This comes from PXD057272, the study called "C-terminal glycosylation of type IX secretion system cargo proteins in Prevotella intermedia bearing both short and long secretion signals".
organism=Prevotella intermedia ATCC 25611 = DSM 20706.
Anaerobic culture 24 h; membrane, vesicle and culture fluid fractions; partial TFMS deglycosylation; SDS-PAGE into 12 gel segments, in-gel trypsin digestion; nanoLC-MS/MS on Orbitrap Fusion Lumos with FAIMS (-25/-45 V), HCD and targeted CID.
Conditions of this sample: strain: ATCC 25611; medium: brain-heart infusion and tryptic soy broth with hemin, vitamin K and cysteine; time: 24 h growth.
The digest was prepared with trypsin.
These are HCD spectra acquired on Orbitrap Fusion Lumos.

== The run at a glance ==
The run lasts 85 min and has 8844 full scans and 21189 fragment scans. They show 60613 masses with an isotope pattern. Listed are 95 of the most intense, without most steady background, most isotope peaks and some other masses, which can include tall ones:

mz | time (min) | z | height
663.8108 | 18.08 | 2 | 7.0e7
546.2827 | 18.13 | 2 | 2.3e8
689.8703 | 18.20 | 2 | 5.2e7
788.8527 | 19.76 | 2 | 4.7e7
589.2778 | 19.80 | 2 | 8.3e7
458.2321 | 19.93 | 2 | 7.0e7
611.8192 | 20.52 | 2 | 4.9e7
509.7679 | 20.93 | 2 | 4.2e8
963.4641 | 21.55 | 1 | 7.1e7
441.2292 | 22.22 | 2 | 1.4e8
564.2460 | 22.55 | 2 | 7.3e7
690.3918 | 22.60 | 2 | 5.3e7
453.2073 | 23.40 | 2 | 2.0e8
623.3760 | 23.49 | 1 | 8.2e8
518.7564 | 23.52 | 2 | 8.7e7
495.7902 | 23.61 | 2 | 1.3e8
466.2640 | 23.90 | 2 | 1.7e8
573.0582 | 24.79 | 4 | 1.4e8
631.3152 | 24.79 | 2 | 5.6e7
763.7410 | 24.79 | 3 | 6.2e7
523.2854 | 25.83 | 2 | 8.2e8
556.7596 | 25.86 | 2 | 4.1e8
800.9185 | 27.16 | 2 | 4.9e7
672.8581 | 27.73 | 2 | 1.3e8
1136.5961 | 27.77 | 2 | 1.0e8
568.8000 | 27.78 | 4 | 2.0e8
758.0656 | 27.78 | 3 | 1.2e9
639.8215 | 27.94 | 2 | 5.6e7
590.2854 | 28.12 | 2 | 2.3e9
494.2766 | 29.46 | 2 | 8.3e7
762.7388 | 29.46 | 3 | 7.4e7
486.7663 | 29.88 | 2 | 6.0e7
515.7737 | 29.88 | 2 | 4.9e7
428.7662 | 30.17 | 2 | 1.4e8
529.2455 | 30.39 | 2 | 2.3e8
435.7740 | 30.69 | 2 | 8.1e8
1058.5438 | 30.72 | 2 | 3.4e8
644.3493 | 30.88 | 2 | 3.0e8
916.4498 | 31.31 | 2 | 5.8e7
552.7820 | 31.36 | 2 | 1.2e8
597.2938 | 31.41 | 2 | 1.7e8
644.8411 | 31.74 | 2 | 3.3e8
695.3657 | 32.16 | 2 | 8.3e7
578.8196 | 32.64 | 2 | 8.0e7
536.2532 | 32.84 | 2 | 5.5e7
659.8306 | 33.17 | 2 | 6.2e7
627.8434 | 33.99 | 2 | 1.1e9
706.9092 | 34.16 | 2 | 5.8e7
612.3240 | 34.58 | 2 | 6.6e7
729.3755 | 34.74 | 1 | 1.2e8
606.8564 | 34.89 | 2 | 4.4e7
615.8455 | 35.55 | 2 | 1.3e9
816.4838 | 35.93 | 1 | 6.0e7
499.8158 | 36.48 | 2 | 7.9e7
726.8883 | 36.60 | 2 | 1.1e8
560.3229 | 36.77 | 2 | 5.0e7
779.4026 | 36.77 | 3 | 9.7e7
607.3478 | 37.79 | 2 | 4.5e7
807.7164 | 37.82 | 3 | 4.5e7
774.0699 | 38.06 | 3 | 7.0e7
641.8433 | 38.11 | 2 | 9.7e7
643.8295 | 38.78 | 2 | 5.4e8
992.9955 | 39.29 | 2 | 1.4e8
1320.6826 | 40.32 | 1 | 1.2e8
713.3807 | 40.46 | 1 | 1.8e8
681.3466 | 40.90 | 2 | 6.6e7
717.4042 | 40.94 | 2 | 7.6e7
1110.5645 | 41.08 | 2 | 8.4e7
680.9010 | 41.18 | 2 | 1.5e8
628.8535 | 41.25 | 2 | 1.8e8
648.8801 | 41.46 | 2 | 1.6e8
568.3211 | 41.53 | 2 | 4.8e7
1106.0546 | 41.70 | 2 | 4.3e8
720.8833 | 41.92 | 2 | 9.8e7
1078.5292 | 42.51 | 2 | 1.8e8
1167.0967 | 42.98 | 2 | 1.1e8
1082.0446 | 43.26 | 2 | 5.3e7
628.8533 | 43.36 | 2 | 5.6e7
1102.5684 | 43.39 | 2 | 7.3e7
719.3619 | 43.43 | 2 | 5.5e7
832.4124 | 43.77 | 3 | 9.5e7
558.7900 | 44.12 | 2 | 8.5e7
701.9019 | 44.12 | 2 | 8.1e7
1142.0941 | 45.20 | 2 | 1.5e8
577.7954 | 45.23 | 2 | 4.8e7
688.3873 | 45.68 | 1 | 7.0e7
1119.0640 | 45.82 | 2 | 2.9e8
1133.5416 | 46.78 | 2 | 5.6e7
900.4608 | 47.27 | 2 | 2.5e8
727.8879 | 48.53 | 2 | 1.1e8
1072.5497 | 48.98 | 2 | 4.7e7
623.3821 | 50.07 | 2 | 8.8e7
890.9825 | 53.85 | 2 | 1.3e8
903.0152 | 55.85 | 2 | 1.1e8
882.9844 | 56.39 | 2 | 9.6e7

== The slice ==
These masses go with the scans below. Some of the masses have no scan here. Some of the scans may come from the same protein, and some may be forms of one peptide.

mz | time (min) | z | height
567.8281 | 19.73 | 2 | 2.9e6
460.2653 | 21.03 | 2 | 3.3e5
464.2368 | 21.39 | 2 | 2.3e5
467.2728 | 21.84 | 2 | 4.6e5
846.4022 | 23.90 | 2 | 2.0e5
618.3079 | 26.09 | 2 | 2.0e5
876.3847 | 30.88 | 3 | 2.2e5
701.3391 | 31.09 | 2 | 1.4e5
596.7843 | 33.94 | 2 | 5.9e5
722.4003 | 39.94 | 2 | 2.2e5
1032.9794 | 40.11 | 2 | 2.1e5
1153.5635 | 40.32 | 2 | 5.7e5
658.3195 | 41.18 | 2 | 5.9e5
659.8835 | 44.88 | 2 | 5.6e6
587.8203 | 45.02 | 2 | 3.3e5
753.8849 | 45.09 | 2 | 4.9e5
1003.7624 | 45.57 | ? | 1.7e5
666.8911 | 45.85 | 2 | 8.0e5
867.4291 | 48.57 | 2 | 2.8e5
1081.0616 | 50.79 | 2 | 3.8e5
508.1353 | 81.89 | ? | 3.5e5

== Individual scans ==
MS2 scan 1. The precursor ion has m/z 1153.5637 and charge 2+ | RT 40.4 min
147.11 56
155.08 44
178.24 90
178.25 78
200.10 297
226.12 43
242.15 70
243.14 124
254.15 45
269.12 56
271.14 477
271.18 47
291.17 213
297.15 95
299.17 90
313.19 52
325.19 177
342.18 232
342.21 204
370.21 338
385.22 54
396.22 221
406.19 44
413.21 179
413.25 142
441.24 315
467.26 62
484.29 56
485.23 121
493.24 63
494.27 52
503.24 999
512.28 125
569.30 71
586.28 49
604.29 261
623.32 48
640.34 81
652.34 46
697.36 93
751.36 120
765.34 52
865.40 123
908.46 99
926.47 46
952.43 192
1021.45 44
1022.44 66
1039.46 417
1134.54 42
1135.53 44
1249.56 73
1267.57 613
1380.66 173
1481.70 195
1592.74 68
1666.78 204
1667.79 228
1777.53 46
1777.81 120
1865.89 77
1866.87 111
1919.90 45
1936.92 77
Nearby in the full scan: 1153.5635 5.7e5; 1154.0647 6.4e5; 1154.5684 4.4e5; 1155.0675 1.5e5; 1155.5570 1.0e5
Best match: AGAAVAAQGQTIDISSNFTPDGSK
Chance of being right: 0.99
Explained peaks:
y5: 503.24
y12: 1267.57
b4: 271.14
y10: 1039.46
b5: 370.21
b6: 441.24
b3: 200.10
y6: 604.29
y16+i: 1667.79
y3: 291.17
a5: 342.21
y16: 1666.78
y14: 1481.70
y9: 952.43
y13: 1380.66
a6: 413.25
b7: 512.28
a4: 243.14
y8: 865.40
y5-H2O: 485.23
y17-NH3: 1777.81
y7: 751.36
b11-H2O: 908.46
b9: 697.36
int(GAAV): 299.17
b8: 640.34
y18: 1865.89
y19: 1936.92
y12-H2O: 1249.56
int(AAV): 242.15
y15-NH3: 1592.74
y10-NH3: 1022.44
y1: 147.11
a7: 484.29
int(AAVA): 313.19
b7-H2O: 494.27
y6-H2O: 586.28
b8-NH3: 623.32
b11: 926.47
y19-NH3: 1919.90
y10-H2O: 1021.45
y4: 406.19
y11-NH3: 1135.53
y11-H2O: 1134.54

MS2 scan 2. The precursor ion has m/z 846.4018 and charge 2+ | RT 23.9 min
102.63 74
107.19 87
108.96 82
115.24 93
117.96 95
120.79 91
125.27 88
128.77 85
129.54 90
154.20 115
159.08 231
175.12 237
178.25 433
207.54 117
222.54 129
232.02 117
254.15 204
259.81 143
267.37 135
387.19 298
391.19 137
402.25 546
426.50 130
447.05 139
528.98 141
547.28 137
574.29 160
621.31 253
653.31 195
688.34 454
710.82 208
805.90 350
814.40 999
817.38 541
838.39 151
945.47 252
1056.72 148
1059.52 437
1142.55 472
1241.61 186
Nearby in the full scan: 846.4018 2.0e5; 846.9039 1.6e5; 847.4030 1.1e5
Best match: GTIDVM(+15.99)NKENGDNIR
Chance of being right: 0.99
Explained peaks:
precursor-CH4SO^2: 814.40
y3: 402.25
y7: 817.38
y10-CH4SO: 1142.55
y6: 688.34
y9: 1059.52
b4: 387.19
y11-CH4SO^2: 621.31
y8: 945.47
y1: 175.12
b2: 159.08
y12^2: 710.82
b3-H2O: 254.15
y11^2: 653.31
y11-CH4SO: 1241.61
y5: 574.29

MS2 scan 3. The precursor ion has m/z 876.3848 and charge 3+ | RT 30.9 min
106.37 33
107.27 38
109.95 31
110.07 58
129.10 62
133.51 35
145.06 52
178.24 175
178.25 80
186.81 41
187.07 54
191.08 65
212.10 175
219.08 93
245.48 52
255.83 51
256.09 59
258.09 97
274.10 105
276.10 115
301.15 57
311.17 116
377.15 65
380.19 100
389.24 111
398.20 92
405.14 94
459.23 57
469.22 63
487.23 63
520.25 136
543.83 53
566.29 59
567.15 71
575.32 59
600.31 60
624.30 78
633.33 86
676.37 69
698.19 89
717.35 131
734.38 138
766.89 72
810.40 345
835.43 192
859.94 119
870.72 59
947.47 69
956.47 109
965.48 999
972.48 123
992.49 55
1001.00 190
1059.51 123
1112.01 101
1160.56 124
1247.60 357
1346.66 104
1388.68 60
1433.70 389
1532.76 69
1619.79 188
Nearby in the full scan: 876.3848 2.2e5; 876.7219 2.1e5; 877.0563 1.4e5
Best match: none found

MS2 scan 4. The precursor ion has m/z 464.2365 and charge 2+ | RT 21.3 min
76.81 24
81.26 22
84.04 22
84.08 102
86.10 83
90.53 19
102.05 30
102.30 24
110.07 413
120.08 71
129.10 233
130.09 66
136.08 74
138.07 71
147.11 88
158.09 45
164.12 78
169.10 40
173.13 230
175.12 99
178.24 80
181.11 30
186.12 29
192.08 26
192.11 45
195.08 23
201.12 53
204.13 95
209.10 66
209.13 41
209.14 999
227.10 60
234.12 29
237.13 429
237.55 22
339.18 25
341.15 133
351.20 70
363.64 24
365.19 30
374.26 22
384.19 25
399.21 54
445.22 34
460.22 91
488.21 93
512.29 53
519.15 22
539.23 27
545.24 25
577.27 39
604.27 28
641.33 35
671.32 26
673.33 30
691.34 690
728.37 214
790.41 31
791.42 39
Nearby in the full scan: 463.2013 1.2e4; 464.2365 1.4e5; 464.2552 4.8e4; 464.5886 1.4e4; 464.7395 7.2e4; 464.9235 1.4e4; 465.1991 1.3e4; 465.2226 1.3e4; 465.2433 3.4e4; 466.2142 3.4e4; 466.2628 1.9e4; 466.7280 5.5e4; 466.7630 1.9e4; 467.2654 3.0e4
Best match: HVPENFGK
Chance of being right: 0.99
Explained peaks:
a2: 209.14
y6: 691.34
b2: 237.13
imm H: 110.07
y1-H2O: 129.10
int(PEN): 341.15
imm K-NH3: 84.08
y2: 204.13
int(PENF): 488.21
y1: 147.11
imm F: 120.08
y3: 351.20
y1-NH3: 130.09
int(PE): 227.10
b5: 577.27
b4-H2O: 445.22
y7: 790.41
y6-H2O: 673.33
imm E: 102.05
y2-H2O: 186.12
int(PENFG): 545.24
imm E-H2O: 84.04

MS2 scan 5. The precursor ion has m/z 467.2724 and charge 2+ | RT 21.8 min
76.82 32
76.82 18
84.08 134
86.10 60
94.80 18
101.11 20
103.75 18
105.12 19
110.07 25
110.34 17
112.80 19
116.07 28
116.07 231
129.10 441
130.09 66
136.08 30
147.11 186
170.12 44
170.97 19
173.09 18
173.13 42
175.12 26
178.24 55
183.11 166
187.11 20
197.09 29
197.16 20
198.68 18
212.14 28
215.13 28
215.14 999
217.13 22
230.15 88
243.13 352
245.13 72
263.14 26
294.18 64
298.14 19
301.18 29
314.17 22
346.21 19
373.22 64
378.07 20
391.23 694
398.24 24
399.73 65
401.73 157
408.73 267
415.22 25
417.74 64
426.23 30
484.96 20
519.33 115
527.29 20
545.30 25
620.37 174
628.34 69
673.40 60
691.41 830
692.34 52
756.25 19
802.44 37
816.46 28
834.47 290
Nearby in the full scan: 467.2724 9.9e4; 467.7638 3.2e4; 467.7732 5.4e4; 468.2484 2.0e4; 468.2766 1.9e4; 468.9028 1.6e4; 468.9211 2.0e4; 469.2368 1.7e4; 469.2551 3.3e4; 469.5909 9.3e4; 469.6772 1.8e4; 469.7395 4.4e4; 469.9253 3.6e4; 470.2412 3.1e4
Best match: VE(+14.02)ATKPFK
Chance of being right: 0.90
Explained peaks:
a2: 215.14
y6: 691.41
y3: 391.23
y1-H2O: 129.10
b2: 243.13
y7: 834.47
y7-H2O^2: 408.73
y1: 147.11
y5: 620.37
imm K-NH3: 84.08
y4: 519.33
int(TK): 230.15
int(PF): 245.13
y1-NH3: 130.09
y7^2: 417.74
y3-H2O: 373.22
y2: 294.18
y6-H2O: 673.40
int(ATK): 301.18
int(TK-H2O): 212.14
y7-H2O: 816.46
b4: 415.22
int(ATKP): 398.24
b3: 314.17
int(PF-CO): 217.13
imm K: 101.11
y6^2: 346.21
int(AT): 173.09

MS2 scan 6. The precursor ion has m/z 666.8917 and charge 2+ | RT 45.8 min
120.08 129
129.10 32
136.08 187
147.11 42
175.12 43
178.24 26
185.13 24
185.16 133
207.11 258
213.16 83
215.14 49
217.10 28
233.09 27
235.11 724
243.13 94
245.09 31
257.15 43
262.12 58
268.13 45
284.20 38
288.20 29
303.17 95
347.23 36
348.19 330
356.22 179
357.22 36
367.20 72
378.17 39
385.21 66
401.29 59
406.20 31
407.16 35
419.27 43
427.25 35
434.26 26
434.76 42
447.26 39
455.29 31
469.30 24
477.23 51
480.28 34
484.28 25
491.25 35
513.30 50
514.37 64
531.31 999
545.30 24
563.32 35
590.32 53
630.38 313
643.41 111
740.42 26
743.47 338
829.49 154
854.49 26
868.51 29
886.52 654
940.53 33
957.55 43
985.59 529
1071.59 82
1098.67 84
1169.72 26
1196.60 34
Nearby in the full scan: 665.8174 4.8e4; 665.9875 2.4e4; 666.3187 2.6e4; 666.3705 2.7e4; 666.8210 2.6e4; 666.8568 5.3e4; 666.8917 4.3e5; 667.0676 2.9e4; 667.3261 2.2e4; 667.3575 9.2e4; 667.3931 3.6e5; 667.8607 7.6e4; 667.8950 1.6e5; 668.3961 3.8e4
Best match: YAIVE(+14.02)LVPSTVK
Chance of being right: 0.45
Could also be: YAIVE(+14.02)IVPSTVK [0.45]
The I/L forms fit the peaks equally well.
Explained peaks (first sequence):
y5: 531.31
b2: 235.11
y8: 886.52
y9: 985.59
y7: 743.47
b3: 348.19
y6: 630.38
a2: 207.11
imm Y: 136.08
int(IVE(+14.02)): 356.22
int(IV-CO): 185.16
int(VE(+14.02)): 243.13
y10: 1098.67
int(IV): 213.16
int(VPST): 385.21
b5: 590.32
y5-H2O: 513.30
int(VE(+14.02)-CO): 215.14
a4: 419.27
int(E(+14.02)L): 257.15
y8-H2O^2: 434.76
y1: 147.11
b4: 447.26
int(AIV): 284.20
y3: 347.23
int(AIVE(+14.02)): 427.25
y1-H2O: 129.10
int(VE(+14.02)LV): 455.29
y8-H2O: 868.51
b2-H2O: 217.10
y11: 1169.72
y4: 434.26
int(IVE(+14.02)L): 469.30
int(AI): 185.13

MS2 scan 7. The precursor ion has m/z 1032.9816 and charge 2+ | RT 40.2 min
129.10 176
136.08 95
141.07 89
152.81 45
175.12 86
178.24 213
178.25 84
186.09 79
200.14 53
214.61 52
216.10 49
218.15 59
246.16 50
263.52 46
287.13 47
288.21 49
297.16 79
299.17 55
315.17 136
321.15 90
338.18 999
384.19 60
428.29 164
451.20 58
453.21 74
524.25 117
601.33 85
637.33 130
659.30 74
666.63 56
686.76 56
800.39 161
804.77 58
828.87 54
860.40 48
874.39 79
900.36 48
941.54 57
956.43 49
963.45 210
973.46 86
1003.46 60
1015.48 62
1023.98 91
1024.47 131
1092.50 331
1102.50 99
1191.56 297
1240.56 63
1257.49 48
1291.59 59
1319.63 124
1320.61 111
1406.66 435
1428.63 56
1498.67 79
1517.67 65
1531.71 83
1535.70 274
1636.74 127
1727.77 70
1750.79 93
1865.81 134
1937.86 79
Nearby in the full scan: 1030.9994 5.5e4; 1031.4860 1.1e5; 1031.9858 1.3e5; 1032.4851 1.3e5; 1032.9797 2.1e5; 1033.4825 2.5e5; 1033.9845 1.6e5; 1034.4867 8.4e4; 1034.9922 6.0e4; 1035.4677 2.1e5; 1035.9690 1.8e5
Best match: KADNTESQVEYYLADYR
Chance of being right: 0.99
Explained peaks:
y2: 338.18
y11: 1406.66
y8: 1092.50
y9: 1191.56
y12: 1535.70
y7: 963.45
y6: 800.39
b3: 315.17
y15: 1865.81
precursor-NH3^2: 1024.47
y5: 637.33
y13: 1636.74
y10: 1319.63
y4: 524.25
b10: 1102.50
imm Y: 136.08
y14: 1750.79
precursor-H2O^2: 1023.98
y2-NH3: 321.15
b9: 973.46
y1: 175.12
b8: 874.39
b3-H2O: 297.16
y3: 453.21
b6: 659.30
b15: 1727.77
b12: 1428.63
b2: 200.14
b9-NH3: 956.43
int(NT): 216.10

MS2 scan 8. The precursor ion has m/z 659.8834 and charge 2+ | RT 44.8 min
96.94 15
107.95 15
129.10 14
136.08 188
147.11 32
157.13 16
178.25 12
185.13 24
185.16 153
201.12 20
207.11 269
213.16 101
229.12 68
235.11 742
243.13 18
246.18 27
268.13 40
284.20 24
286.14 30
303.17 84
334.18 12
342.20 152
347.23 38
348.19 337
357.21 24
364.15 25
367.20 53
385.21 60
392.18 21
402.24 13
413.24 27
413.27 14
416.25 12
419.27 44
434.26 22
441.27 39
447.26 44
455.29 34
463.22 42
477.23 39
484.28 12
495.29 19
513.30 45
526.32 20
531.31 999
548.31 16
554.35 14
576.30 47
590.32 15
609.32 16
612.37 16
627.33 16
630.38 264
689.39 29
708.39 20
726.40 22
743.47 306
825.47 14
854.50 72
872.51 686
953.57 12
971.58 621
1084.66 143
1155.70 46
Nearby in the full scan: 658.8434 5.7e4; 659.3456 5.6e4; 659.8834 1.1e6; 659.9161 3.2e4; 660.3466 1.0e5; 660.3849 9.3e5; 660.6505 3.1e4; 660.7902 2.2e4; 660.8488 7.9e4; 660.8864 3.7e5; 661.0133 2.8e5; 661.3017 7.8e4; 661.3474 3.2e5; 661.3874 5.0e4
Best match: YAIVELVPSTVK
Chance of being right: 0.50
Could also be: YAIVEIVPSTVK [0.50]
The I/L forms fit the peaks equally well.
Explained peaks (first sequence):
y5: 531.31
b2: 235.11
y8: 872.51
y9: 971.58
b3: 348.19
y7: 743.47
a2: 207.11
y6: 630.38
imm Y: 136.08
int(IV-CO): 185.16
int(IVE): 342.20
y10: 1084.66
int(IV): 213.16
y8-H2O: 854.50
int(VE): 229.12
int(VPST): 385.21
b5: 576.30
y11: 1155.70
y5-H2O: 513.30
a4: 419.27
b4: 447.26
int(PST-H2O): 268.13
int(VELV): 441.27
y3: 347.23
int(IVEL): 455.29
y1: 147.11
int(PST): 286.14
b6: 689.39
y2: 246.18
int(AIVE): 413.24
int(AI): 185.13
int(AIV): 284.20
y4: 434.26
int(TV): 201.12
int(EL): 243.13
a5: 548.31
y6-H2O: 612.37
int(AI-CO): 157.13
y1-H2O: 129.10
y4-H2O: 416.25
y9-H2O: 953.57

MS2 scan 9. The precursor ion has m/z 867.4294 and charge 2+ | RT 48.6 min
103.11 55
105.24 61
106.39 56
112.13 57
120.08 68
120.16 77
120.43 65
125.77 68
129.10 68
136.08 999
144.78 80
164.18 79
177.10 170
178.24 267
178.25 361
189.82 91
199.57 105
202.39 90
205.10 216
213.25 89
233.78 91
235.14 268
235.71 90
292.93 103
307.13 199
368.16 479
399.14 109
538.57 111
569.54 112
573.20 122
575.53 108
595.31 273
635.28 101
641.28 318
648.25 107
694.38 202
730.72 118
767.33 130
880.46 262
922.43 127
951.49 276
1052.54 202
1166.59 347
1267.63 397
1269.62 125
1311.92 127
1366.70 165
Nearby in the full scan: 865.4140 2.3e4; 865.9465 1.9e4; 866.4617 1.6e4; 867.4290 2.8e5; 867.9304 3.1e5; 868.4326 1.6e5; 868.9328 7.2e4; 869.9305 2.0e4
Best match: GFYVTNTAWVYDAVK
Chance of being right: 0.99
Explained peaks:
imm Y: 136.08
b3: 368.16
y11: 1267.63
y10: 1166.59
y8: 951.49
y5: 595.31
y7: 880.46
b2: 205.10
y9: 1052.54
y6: 694.38
a2: 177.10
y12: 1366.70
imm F: 120.08
y1-H2O: 129.10

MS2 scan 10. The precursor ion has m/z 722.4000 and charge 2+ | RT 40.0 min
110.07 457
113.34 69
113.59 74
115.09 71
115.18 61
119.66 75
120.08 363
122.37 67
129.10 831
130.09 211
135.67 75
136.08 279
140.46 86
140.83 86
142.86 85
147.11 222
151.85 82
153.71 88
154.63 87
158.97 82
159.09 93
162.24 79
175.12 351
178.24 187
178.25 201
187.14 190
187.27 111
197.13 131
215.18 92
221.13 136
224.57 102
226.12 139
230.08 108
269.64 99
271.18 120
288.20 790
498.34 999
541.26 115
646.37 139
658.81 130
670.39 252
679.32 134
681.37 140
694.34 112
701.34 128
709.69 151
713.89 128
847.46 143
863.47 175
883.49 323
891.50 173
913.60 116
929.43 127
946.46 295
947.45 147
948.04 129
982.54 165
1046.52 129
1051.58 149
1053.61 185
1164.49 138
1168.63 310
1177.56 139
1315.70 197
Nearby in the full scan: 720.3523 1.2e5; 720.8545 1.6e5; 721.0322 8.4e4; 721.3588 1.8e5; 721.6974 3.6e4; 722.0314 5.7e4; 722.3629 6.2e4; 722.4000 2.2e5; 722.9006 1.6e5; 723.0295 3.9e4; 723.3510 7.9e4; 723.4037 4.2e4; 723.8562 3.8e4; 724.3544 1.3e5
Best match: KFDGINVGDPILR
Chance of being right: 0.99
Explained peaks:
y4: 498.34
y2: 288.20
imm F: 120.08
y1: 175.12
y8: 883.49
y11: 1168.63
b9: 946.46
y6: 670.39
y12: 1315.70
y10: 1053.61
precursor-NH3^2: 713.89
b9-NH3: 929.43
y2-NH3: 271.18

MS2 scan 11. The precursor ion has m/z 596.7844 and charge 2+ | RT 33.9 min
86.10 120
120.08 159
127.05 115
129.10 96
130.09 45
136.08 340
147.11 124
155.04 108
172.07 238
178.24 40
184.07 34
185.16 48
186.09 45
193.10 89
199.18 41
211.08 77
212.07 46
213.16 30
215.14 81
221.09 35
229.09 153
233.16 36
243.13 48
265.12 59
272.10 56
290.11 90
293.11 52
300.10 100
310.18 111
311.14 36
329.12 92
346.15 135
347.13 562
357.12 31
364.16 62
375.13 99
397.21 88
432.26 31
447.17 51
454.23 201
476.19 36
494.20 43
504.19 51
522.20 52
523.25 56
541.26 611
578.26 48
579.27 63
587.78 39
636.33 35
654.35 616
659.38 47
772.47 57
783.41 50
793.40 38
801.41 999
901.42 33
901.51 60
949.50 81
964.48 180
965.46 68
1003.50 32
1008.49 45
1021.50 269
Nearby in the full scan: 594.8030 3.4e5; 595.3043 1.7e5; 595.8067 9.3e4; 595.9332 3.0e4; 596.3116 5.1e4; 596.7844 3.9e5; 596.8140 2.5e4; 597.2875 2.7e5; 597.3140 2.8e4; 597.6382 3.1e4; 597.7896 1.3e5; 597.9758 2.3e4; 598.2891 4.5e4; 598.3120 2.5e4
Best match: GNGYFLSGSYK
Chance of being right: 0.99
Explained peaks:
y7: 801.41
y6: 654.35
y5: 541.26
imm Y: 136.08
y9: 1021.50
b2: 172.07
y4: 454.23
y8: 964.48
imm F: 120.08
b3: 229.09
y1: 147.11
imm L/I: 86.10
y2: 310.18
b2-NH3: 155.04
b4-NH3: 375.13
y1-H2O: 129.10
int(GY-CO): 193.10
y3: 397.21
b3-H2O: 211.08
y5-H2O: 523.25
b5-NH3: 522.20
y7-H2O: 783.41
b3-NH3: 212.07
y1-NH3: 130.09
precursor-H2O^2: 587.78
int(YF): 311.14
y6-H2O: 636.33
int(GY): 221.09

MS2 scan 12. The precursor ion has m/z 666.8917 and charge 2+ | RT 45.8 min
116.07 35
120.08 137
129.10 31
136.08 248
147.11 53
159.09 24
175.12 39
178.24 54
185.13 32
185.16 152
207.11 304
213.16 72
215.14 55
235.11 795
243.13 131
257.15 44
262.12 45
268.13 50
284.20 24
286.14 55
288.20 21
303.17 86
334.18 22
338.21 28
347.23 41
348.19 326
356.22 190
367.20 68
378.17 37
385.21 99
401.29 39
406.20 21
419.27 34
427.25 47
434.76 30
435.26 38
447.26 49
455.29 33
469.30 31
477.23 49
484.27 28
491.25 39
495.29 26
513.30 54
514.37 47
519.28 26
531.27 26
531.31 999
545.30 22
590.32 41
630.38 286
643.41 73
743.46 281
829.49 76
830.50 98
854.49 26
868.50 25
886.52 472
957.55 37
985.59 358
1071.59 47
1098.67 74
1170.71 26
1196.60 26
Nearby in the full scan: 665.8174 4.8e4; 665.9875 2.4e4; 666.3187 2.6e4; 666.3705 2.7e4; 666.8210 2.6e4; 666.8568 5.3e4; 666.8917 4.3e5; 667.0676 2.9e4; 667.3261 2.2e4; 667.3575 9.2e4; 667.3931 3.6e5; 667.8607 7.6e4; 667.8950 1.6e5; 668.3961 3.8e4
Best match: YAIVE(+14.02)LVPSTVK
Chance of being right: 0.45
Could also be: YAIVE(+14.02)IVPSTVK [0.45]
The I/L forms fit the peaks equally well.
Explained peaks (first sequence):
y5: 531.31
b2: 235.11
y8: 886.52
y9: 985.59
b3: 348.19
a2: 207.11
y6: 630.38
y7: 743.46
imm Y: 136.08
int(IVE(+14.02)): 356.22
int(IV-CO): 185.16
int(VE(+14.02)): 243.13
int(VPST): 385.21
y10: 1098.67
int(IV): 213.16
int(PST): 286.14
int(VE(+14.02)-CO): 215.14
y5-H2O: 513.30
y1: 147.11
int(PST-H2O): 268.13
b4: 447.26
int(AIVE(+14.02)): 427.25
int(E(+14.02)L): 257.15
y3: 347.23
b5: 590.32
a4: 419.27
int(VE(+14.02)LV): 455.29
int(AI): 185.13
y1-H2O: 129.10
int(IVE(+14.02)L): 469.30
y8-H2O^2: 434.76
int(IVE(+14.02)-H2O): 338.21
y8-H2O: 868.50
int(AIV): 284.20

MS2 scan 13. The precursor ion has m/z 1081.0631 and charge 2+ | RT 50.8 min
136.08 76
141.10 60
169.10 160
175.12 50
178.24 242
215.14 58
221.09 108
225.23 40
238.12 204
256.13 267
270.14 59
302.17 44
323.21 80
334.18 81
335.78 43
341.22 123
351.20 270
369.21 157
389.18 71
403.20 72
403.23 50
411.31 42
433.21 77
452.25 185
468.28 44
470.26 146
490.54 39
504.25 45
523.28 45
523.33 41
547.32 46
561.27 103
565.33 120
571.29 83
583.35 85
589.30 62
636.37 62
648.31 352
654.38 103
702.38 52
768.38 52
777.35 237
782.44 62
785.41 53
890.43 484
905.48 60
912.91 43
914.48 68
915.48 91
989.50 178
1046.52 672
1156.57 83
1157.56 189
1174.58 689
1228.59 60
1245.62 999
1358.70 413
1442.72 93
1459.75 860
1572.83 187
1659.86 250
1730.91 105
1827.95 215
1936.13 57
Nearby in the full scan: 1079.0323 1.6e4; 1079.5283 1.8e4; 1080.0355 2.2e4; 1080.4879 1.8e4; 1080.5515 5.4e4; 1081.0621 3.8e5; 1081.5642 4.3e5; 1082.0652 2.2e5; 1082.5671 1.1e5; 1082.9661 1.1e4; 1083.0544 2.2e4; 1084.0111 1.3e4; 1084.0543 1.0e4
Best match: YGIPASITLAQGVLESGAGNSR
Chance of being right: 0.99
Explained peaks:
y13: 1245.62
y15: 1459.75
y12: 1174.58
y11: 1046.52
y9: 890.43
y14: 1358.70
y7: 648.31
int(PAS): 256.13
y17: 1659.86
y8: 777.35
y19: 1827.95
int(PAS-H2O): 238.12
y12-NH3: 1157.56
y16: 1572.83
y10: 989.50
int(PA): 169.10
int(IPAS): 369.21
int(PASIT): 470.26
b2: 221.09
y18: 1730.91
y6: 561.27
y15-NH3: 1442.72
int(PASITL): 583.35
y12-H2O: 1156.57
b6-H2O: 571.29
b3: 334.18
y4: 433.21
imm Y: 136.08
y19^2: 914.48
b6: 589.30
int(PA-CO): 141.10
y19-H2O^2: 905.48
y13-NH3: 1228.59
int(IT): 215.14
b8-H2O: 785.41
b7: 702.38
y1: 175.12
y5: 504.25
int(SIT): 302.17

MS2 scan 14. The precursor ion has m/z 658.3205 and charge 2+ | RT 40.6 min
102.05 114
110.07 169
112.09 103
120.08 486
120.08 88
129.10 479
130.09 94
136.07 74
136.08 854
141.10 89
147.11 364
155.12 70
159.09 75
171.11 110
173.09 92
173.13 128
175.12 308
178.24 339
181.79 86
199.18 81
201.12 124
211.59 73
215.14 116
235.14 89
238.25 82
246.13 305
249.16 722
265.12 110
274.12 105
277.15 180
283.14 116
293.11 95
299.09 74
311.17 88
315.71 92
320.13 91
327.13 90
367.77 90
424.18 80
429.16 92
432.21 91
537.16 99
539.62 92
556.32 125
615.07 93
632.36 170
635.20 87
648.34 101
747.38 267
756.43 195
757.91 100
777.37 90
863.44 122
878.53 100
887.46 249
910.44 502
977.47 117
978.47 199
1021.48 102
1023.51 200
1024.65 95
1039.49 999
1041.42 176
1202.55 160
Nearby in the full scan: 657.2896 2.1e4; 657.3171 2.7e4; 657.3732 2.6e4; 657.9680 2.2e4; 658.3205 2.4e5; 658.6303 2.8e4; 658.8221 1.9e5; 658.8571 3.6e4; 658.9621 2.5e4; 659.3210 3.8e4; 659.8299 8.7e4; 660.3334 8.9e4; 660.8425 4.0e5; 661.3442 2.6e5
Best match: LYEYDNMVLR
Chance of being right: 0.99
Explained peaks:
y8: 1039.49
imm Y: 136.08
a2: 249.16
y7: 910.44
y1: 175.12
y6: 747.38
b2: 277.15
y5: 632.36
y9: 1202.55
imm E: 102.05
imm R-NH3: 112.09
y8-H2O: 1021.48

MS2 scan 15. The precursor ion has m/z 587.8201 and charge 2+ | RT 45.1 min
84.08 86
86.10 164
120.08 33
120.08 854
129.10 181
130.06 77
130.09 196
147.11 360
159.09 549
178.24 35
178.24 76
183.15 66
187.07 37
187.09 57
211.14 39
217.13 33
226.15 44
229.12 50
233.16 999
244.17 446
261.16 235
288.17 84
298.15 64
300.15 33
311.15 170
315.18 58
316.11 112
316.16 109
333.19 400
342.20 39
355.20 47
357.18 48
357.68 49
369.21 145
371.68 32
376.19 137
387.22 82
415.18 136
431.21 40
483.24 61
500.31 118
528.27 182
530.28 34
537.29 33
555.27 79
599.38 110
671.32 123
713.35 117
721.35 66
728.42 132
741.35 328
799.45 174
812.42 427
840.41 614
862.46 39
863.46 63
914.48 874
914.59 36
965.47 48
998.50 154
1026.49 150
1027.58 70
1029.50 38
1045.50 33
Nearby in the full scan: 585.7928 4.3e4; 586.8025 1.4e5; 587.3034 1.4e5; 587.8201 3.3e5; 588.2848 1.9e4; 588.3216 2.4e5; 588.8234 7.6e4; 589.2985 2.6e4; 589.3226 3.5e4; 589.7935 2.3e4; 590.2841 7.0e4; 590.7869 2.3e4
Best match: FLDAEVLE(+14.02)PK
Chance of being right: 0.90
Explained peaks:
a2: 233.16
y8: 914.48
imm F: 120.08
y2: 244.17
y1: 147.11
b2: 261.16
y1-NH3: 130.09
y1-H2O: 129.10
y7: 799.45
imm L/I: 86.10
y3-H2O: 369.21
b3: 376.19
int(DAEV): 415.18
y6: 728.42
y4: 500.31
int(DAE): 316.11
y5: 599.38
imm K-NH3: 84.08
y3: 387.22
int(LD): 229.12
y2-H2O: 226.15
int(EVL): 342.20
int(DA): 187.07
int(LDA): 300.15

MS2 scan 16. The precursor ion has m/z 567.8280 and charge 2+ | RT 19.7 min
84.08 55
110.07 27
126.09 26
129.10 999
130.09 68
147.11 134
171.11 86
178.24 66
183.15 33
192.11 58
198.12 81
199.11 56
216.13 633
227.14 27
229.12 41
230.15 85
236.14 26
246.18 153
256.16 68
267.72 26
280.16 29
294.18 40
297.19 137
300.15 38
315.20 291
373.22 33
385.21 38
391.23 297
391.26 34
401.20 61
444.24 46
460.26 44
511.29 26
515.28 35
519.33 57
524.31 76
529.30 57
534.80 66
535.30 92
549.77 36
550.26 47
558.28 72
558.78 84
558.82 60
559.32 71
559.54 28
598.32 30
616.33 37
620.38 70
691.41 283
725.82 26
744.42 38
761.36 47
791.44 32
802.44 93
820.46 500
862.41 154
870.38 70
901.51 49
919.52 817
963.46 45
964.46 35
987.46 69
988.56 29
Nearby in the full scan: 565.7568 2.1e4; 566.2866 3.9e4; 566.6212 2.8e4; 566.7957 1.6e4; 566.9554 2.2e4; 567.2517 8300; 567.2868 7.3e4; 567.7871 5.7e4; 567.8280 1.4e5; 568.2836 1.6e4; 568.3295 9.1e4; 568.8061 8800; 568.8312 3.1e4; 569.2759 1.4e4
Relative to scan 5, the neutral mass is about 201.11 Da heavier. Recurring here: that scan's y1, y2, y3, y4, y5 and y6. Moved by the same mass: scan 5's b2 to 444.24 (b4 here), b3 to 515.28 (b5 here), b4 to 616.33 (b6 here).
Best match: SKVEATKPFK
Chance of being right: 0.99
Explained peaks:
y1-H2O: 129.10
y8: 919.52
b2: 216.13
y7: 820.46
y3: 391.23
b3: 315.20
y6: 691.41
b3-H2O: 297.19
y1: 147.11
y7-H2O: 802.44
int(TK): 230.15
b2-H2O: 198.12
y9^2: 524.31
precursor-H2O^2+i: 559.32
y5: 620.38
y1-NH3: 130.09
int(VEAT): 401.20
precursor-H2O^2: 558.82
y4: 519.33
b2-NH3: 199.11
imm K-NH3: 84.08
y8-H2O: 901.51
b4: 444.24
y8^2: 460.26
int(VE): 229.12
y2: 294.18
b6-NH3^2: 300.15
b7: 744.42
b6: 616.33
b5: 515.28
y3-H2O: 373.22
b6-H2O: 598.32

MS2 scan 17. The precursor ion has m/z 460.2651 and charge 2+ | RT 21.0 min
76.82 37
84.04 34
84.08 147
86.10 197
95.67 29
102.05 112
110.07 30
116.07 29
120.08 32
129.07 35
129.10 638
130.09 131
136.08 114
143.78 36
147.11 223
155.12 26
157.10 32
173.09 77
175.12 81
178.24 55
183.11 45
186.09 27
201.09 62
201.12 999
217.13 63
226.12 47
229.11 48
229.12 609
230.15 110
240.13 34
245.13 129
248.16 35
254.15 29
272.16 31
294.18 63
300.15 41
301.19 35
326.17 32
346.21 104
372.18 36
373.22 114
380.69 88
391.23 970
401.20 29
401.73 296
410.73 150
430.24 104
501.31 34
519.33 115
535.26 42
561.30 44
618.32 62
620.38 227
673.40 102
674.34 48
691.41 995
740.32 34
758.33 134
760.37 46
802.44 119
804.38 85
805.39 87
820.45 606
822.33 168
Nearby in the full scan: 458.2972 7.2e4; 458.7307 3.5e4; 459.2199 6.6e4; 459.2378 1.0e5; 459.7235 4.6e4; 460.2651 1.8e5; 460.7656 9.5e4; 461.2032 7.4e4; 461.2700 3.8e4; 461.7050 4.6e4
Compared with scan 5, the neutral mass is about 14.01 Da lighter. Recurring here: that scan's y1, y2, y3, y4, y5, y6 and y6^2. Shifted by that mass, divided by the ion's charge: that scan's b2 to 229.12, b3 to 300.15, b4 to 401.20, y7 to 820.45, y7^2 to 410.73.
Best match: VEATKPFK
Chance of being right: 0.99
Explained peaks:
a2: 201.12
y6: 691.41
y3: 391.23
y1-H2O: 129.10
b2: 229.12
y7: 820.45
y7-H2O^2: 401.73
y5: 620.38
y1: 147.11
y7^2: 410.73
imm K-NH3: 84.08
y1-NH3: 130.09
int(PF): 245.13
y7-H2O: 802.44
y4: 519.33
y3-H2O: 373.22
imm E: 102.05
int(TK): 230.15
y6^2: 346.21
y6-H2O: 673.40
int(AT): 173.09
int(PF-CO): 217.13
y2: 294.18
int(EA): 201.09
b3: 300.15
int(ATK): 301.19
imm E-H2O: 84.04
y4-H2O: 501.31
imm F: 120.08
a3: 272.16
b4: 401.20

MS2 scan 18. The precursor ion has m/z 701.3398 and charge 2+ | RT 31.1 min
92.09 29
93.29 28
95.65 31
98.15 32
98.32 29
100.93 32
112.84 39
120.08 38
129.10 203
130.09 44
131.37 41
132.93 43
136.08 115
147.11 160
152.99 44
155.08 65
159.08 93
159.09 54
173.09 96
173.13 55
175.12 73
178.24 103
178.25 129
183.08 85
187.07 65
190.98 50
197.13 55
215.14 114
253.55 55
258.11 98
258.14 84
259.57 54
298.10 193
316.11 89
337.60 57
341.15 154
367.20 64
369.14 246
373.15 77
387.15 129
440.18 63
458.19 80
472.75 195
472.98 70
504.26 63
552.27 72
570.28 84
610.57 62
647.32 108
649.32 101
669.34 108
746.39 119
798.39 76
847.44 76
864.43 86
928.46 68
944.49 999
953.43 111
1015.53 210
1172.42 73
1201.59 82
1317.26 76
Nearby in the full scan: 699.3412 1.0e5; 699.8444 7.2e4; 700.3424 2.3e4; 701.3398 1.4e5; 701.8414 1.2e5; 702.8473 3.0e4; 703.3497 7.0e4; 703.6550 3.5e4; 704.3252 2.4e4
Best match: EADAAPTVE(+14.02)EVEK
Chance of being right: 0.80
Could also be: EADAAPTVEE(+14.02)VEK [0.05]
The fragments leave the site open.
Explained peaks (first sequence):
y8: 944.49
b4-H2O: 369.14
y9: 1015.53
y1-H2O: 129.10
y8^2: 472.75
b3-H2O: 298.10
y1: 147.11
b4: 387.15
y6: 746.39
y5: 647.32
int(PTVE(+14.02)EV): 669.34
int(ADA): 258.11
a2: 173.09
int(AD-CO): 159.08
b3: 316.11
b2-H2O: 183.08
y2-H2O: 258.14
int(PTVE(+14.02)E): 570.28
y11: 1201.59
b5: 458.19
y7: 847.44
int(AD): 187.07
b5-H2O: 440.18
y4: 504.26
y1-NH3: 130.09

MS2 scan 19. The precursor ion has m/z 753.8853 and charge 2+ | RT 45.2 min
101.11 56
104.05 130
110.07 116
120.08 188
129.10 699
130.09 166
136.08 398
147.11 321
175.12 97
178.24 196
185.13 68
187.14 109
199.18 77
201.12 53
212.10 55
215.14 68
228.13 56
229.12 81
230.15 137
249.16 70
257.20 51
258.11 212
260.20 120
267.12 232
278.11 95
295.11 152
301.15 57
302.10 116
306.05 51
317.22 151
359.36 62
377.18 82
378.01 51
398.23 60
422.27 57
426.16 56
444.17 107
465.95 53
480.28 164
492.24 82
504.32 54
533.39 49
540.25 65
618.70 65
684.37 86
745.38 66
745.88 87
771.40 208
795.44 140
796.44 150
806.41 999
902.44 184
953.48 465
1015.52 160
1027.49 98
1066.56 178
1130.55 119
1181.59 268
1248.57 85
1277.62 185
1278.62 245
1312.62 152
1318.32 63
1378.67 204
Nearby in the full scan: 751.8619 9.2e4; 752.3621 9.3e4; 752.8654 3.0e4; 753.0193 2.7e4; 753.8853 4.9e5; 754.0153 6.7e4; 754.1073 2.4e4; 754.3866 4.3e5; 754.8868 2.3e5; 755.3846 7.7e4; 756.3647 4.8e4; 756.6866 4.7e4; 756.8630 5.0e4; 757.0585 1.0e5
Best match: KTFDLMSGFYGIK
Chance of being right: 0.99
Explained peaks:
y1-H2O: 129.10
imm Y: 136.08
y1: 147.11
y11+i: 1278.62
y7: 771.40
y12: 1378.67
imm F: 120.08
y11: 1277.62
y8: 902.44
y1-NH3: 130.09
y4: 480.28
y9: 1015.52
y3: 317.22
b2: 230.15
imm M: 104.05
y2: 260.20
y10: 1130.55
b9: 1027.49
precursor-NH3^2+i: 745.88
y6: 684.37
b4: 492.24
precursor-NH3^2: 745.38
a1: 101.11

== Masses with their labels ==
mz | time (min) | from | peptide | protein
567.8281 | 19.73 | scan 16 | SKVEATKPFK | Secretion protein (A0A2M8TN62)
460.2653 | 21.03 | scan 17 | VEATKPFK | Secretion protein (A0A2M8TN62)
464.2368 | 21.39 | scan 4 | HVPENFGK | Peptidoglycan hydrolase (A0A0T7AND6)
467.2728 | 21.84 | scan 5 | VE(+14.02)ATKPFK | Secretion protein (A0A2M8TN62)
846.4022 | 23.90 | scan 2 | GTIDVM(+15.99)NKENGDNIR | Secretion protein (A0A2M8TN62)
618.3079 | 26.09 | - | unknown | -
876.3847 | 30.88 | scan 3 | unknown | -
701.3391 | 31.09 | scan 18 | EADAAPTVE(+14.02)EVEK (site uncertain) | Secretion protein (A0A2M8TN62)
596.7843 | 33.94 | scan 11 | GNGYFLSGSYK | Secretion protein (A0A2M8TN62)
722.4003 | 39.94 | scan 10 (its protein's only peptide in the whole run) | KFDGINVGDPILR | PEGA domain-containing protein (A0A2G9IH41) (rests on one peptide)
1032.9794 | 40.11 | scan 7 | KADNTESQVEYYLADYR | Secretion protein (A0A2M8TN62)
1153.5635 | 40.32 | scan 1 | AGAAVAAQGQTIDISSNFTPDGSK | Secretion protein (A0A2M8TN62)
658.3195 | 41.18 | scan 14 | LYEYDNMVLR | Peptidoglycan hydrolase (A0A0T7AND6)
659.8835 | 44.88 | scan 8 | YAIVELVPSTVK (I or L uncertain) | Secretion protein (A0A2M8TN62)
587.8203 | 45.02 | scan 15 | FLDAEVLE(+14.02)PK | Secretion protein (A0A2M8TN62)
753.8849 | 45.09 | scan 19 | KTFDLMSGFYGIK | FprA family A-type flavoprotein (A0A2D3L663)
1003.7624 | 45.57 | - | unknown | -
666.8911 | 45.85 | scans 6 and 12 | YAIVE(+14.02)LVPSTVK (I or L uncertain) | Secretion protein (A0A2M8TN62)
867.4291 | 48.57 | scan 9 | GFYVTNTAWVYDAVK | Secretion protein (A0A2M8TN62)
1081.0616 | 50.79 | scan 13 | YGIPASITLAQGVLESGAGNSR | Peptidoglycan hydrolase (A0A0T7AND6)
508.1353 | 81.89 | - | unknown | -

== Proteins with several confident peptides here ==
- Scans 1, 2, 5, 6, 7, 8, 9, 11, 12, 15, 16, 17 and 18: 10 peptides of Secretion protein (CTM59_04535, A0A2M8TN62). These scans cover residues 1276-1285, 1363-1375, 1415-1424, 1531-1541, 1595-1624, 1650-1666, 1726-1749 and 1754-1765 of its 1891 residues.
- Scans 4, 13 and 14: 3 peptides of Peptidoglycan hydrolase (PIOMA14_II_0006, A0A0T7AND6). These scans cover residues 104-125, 222-231 and 312-319 of its 365 residues.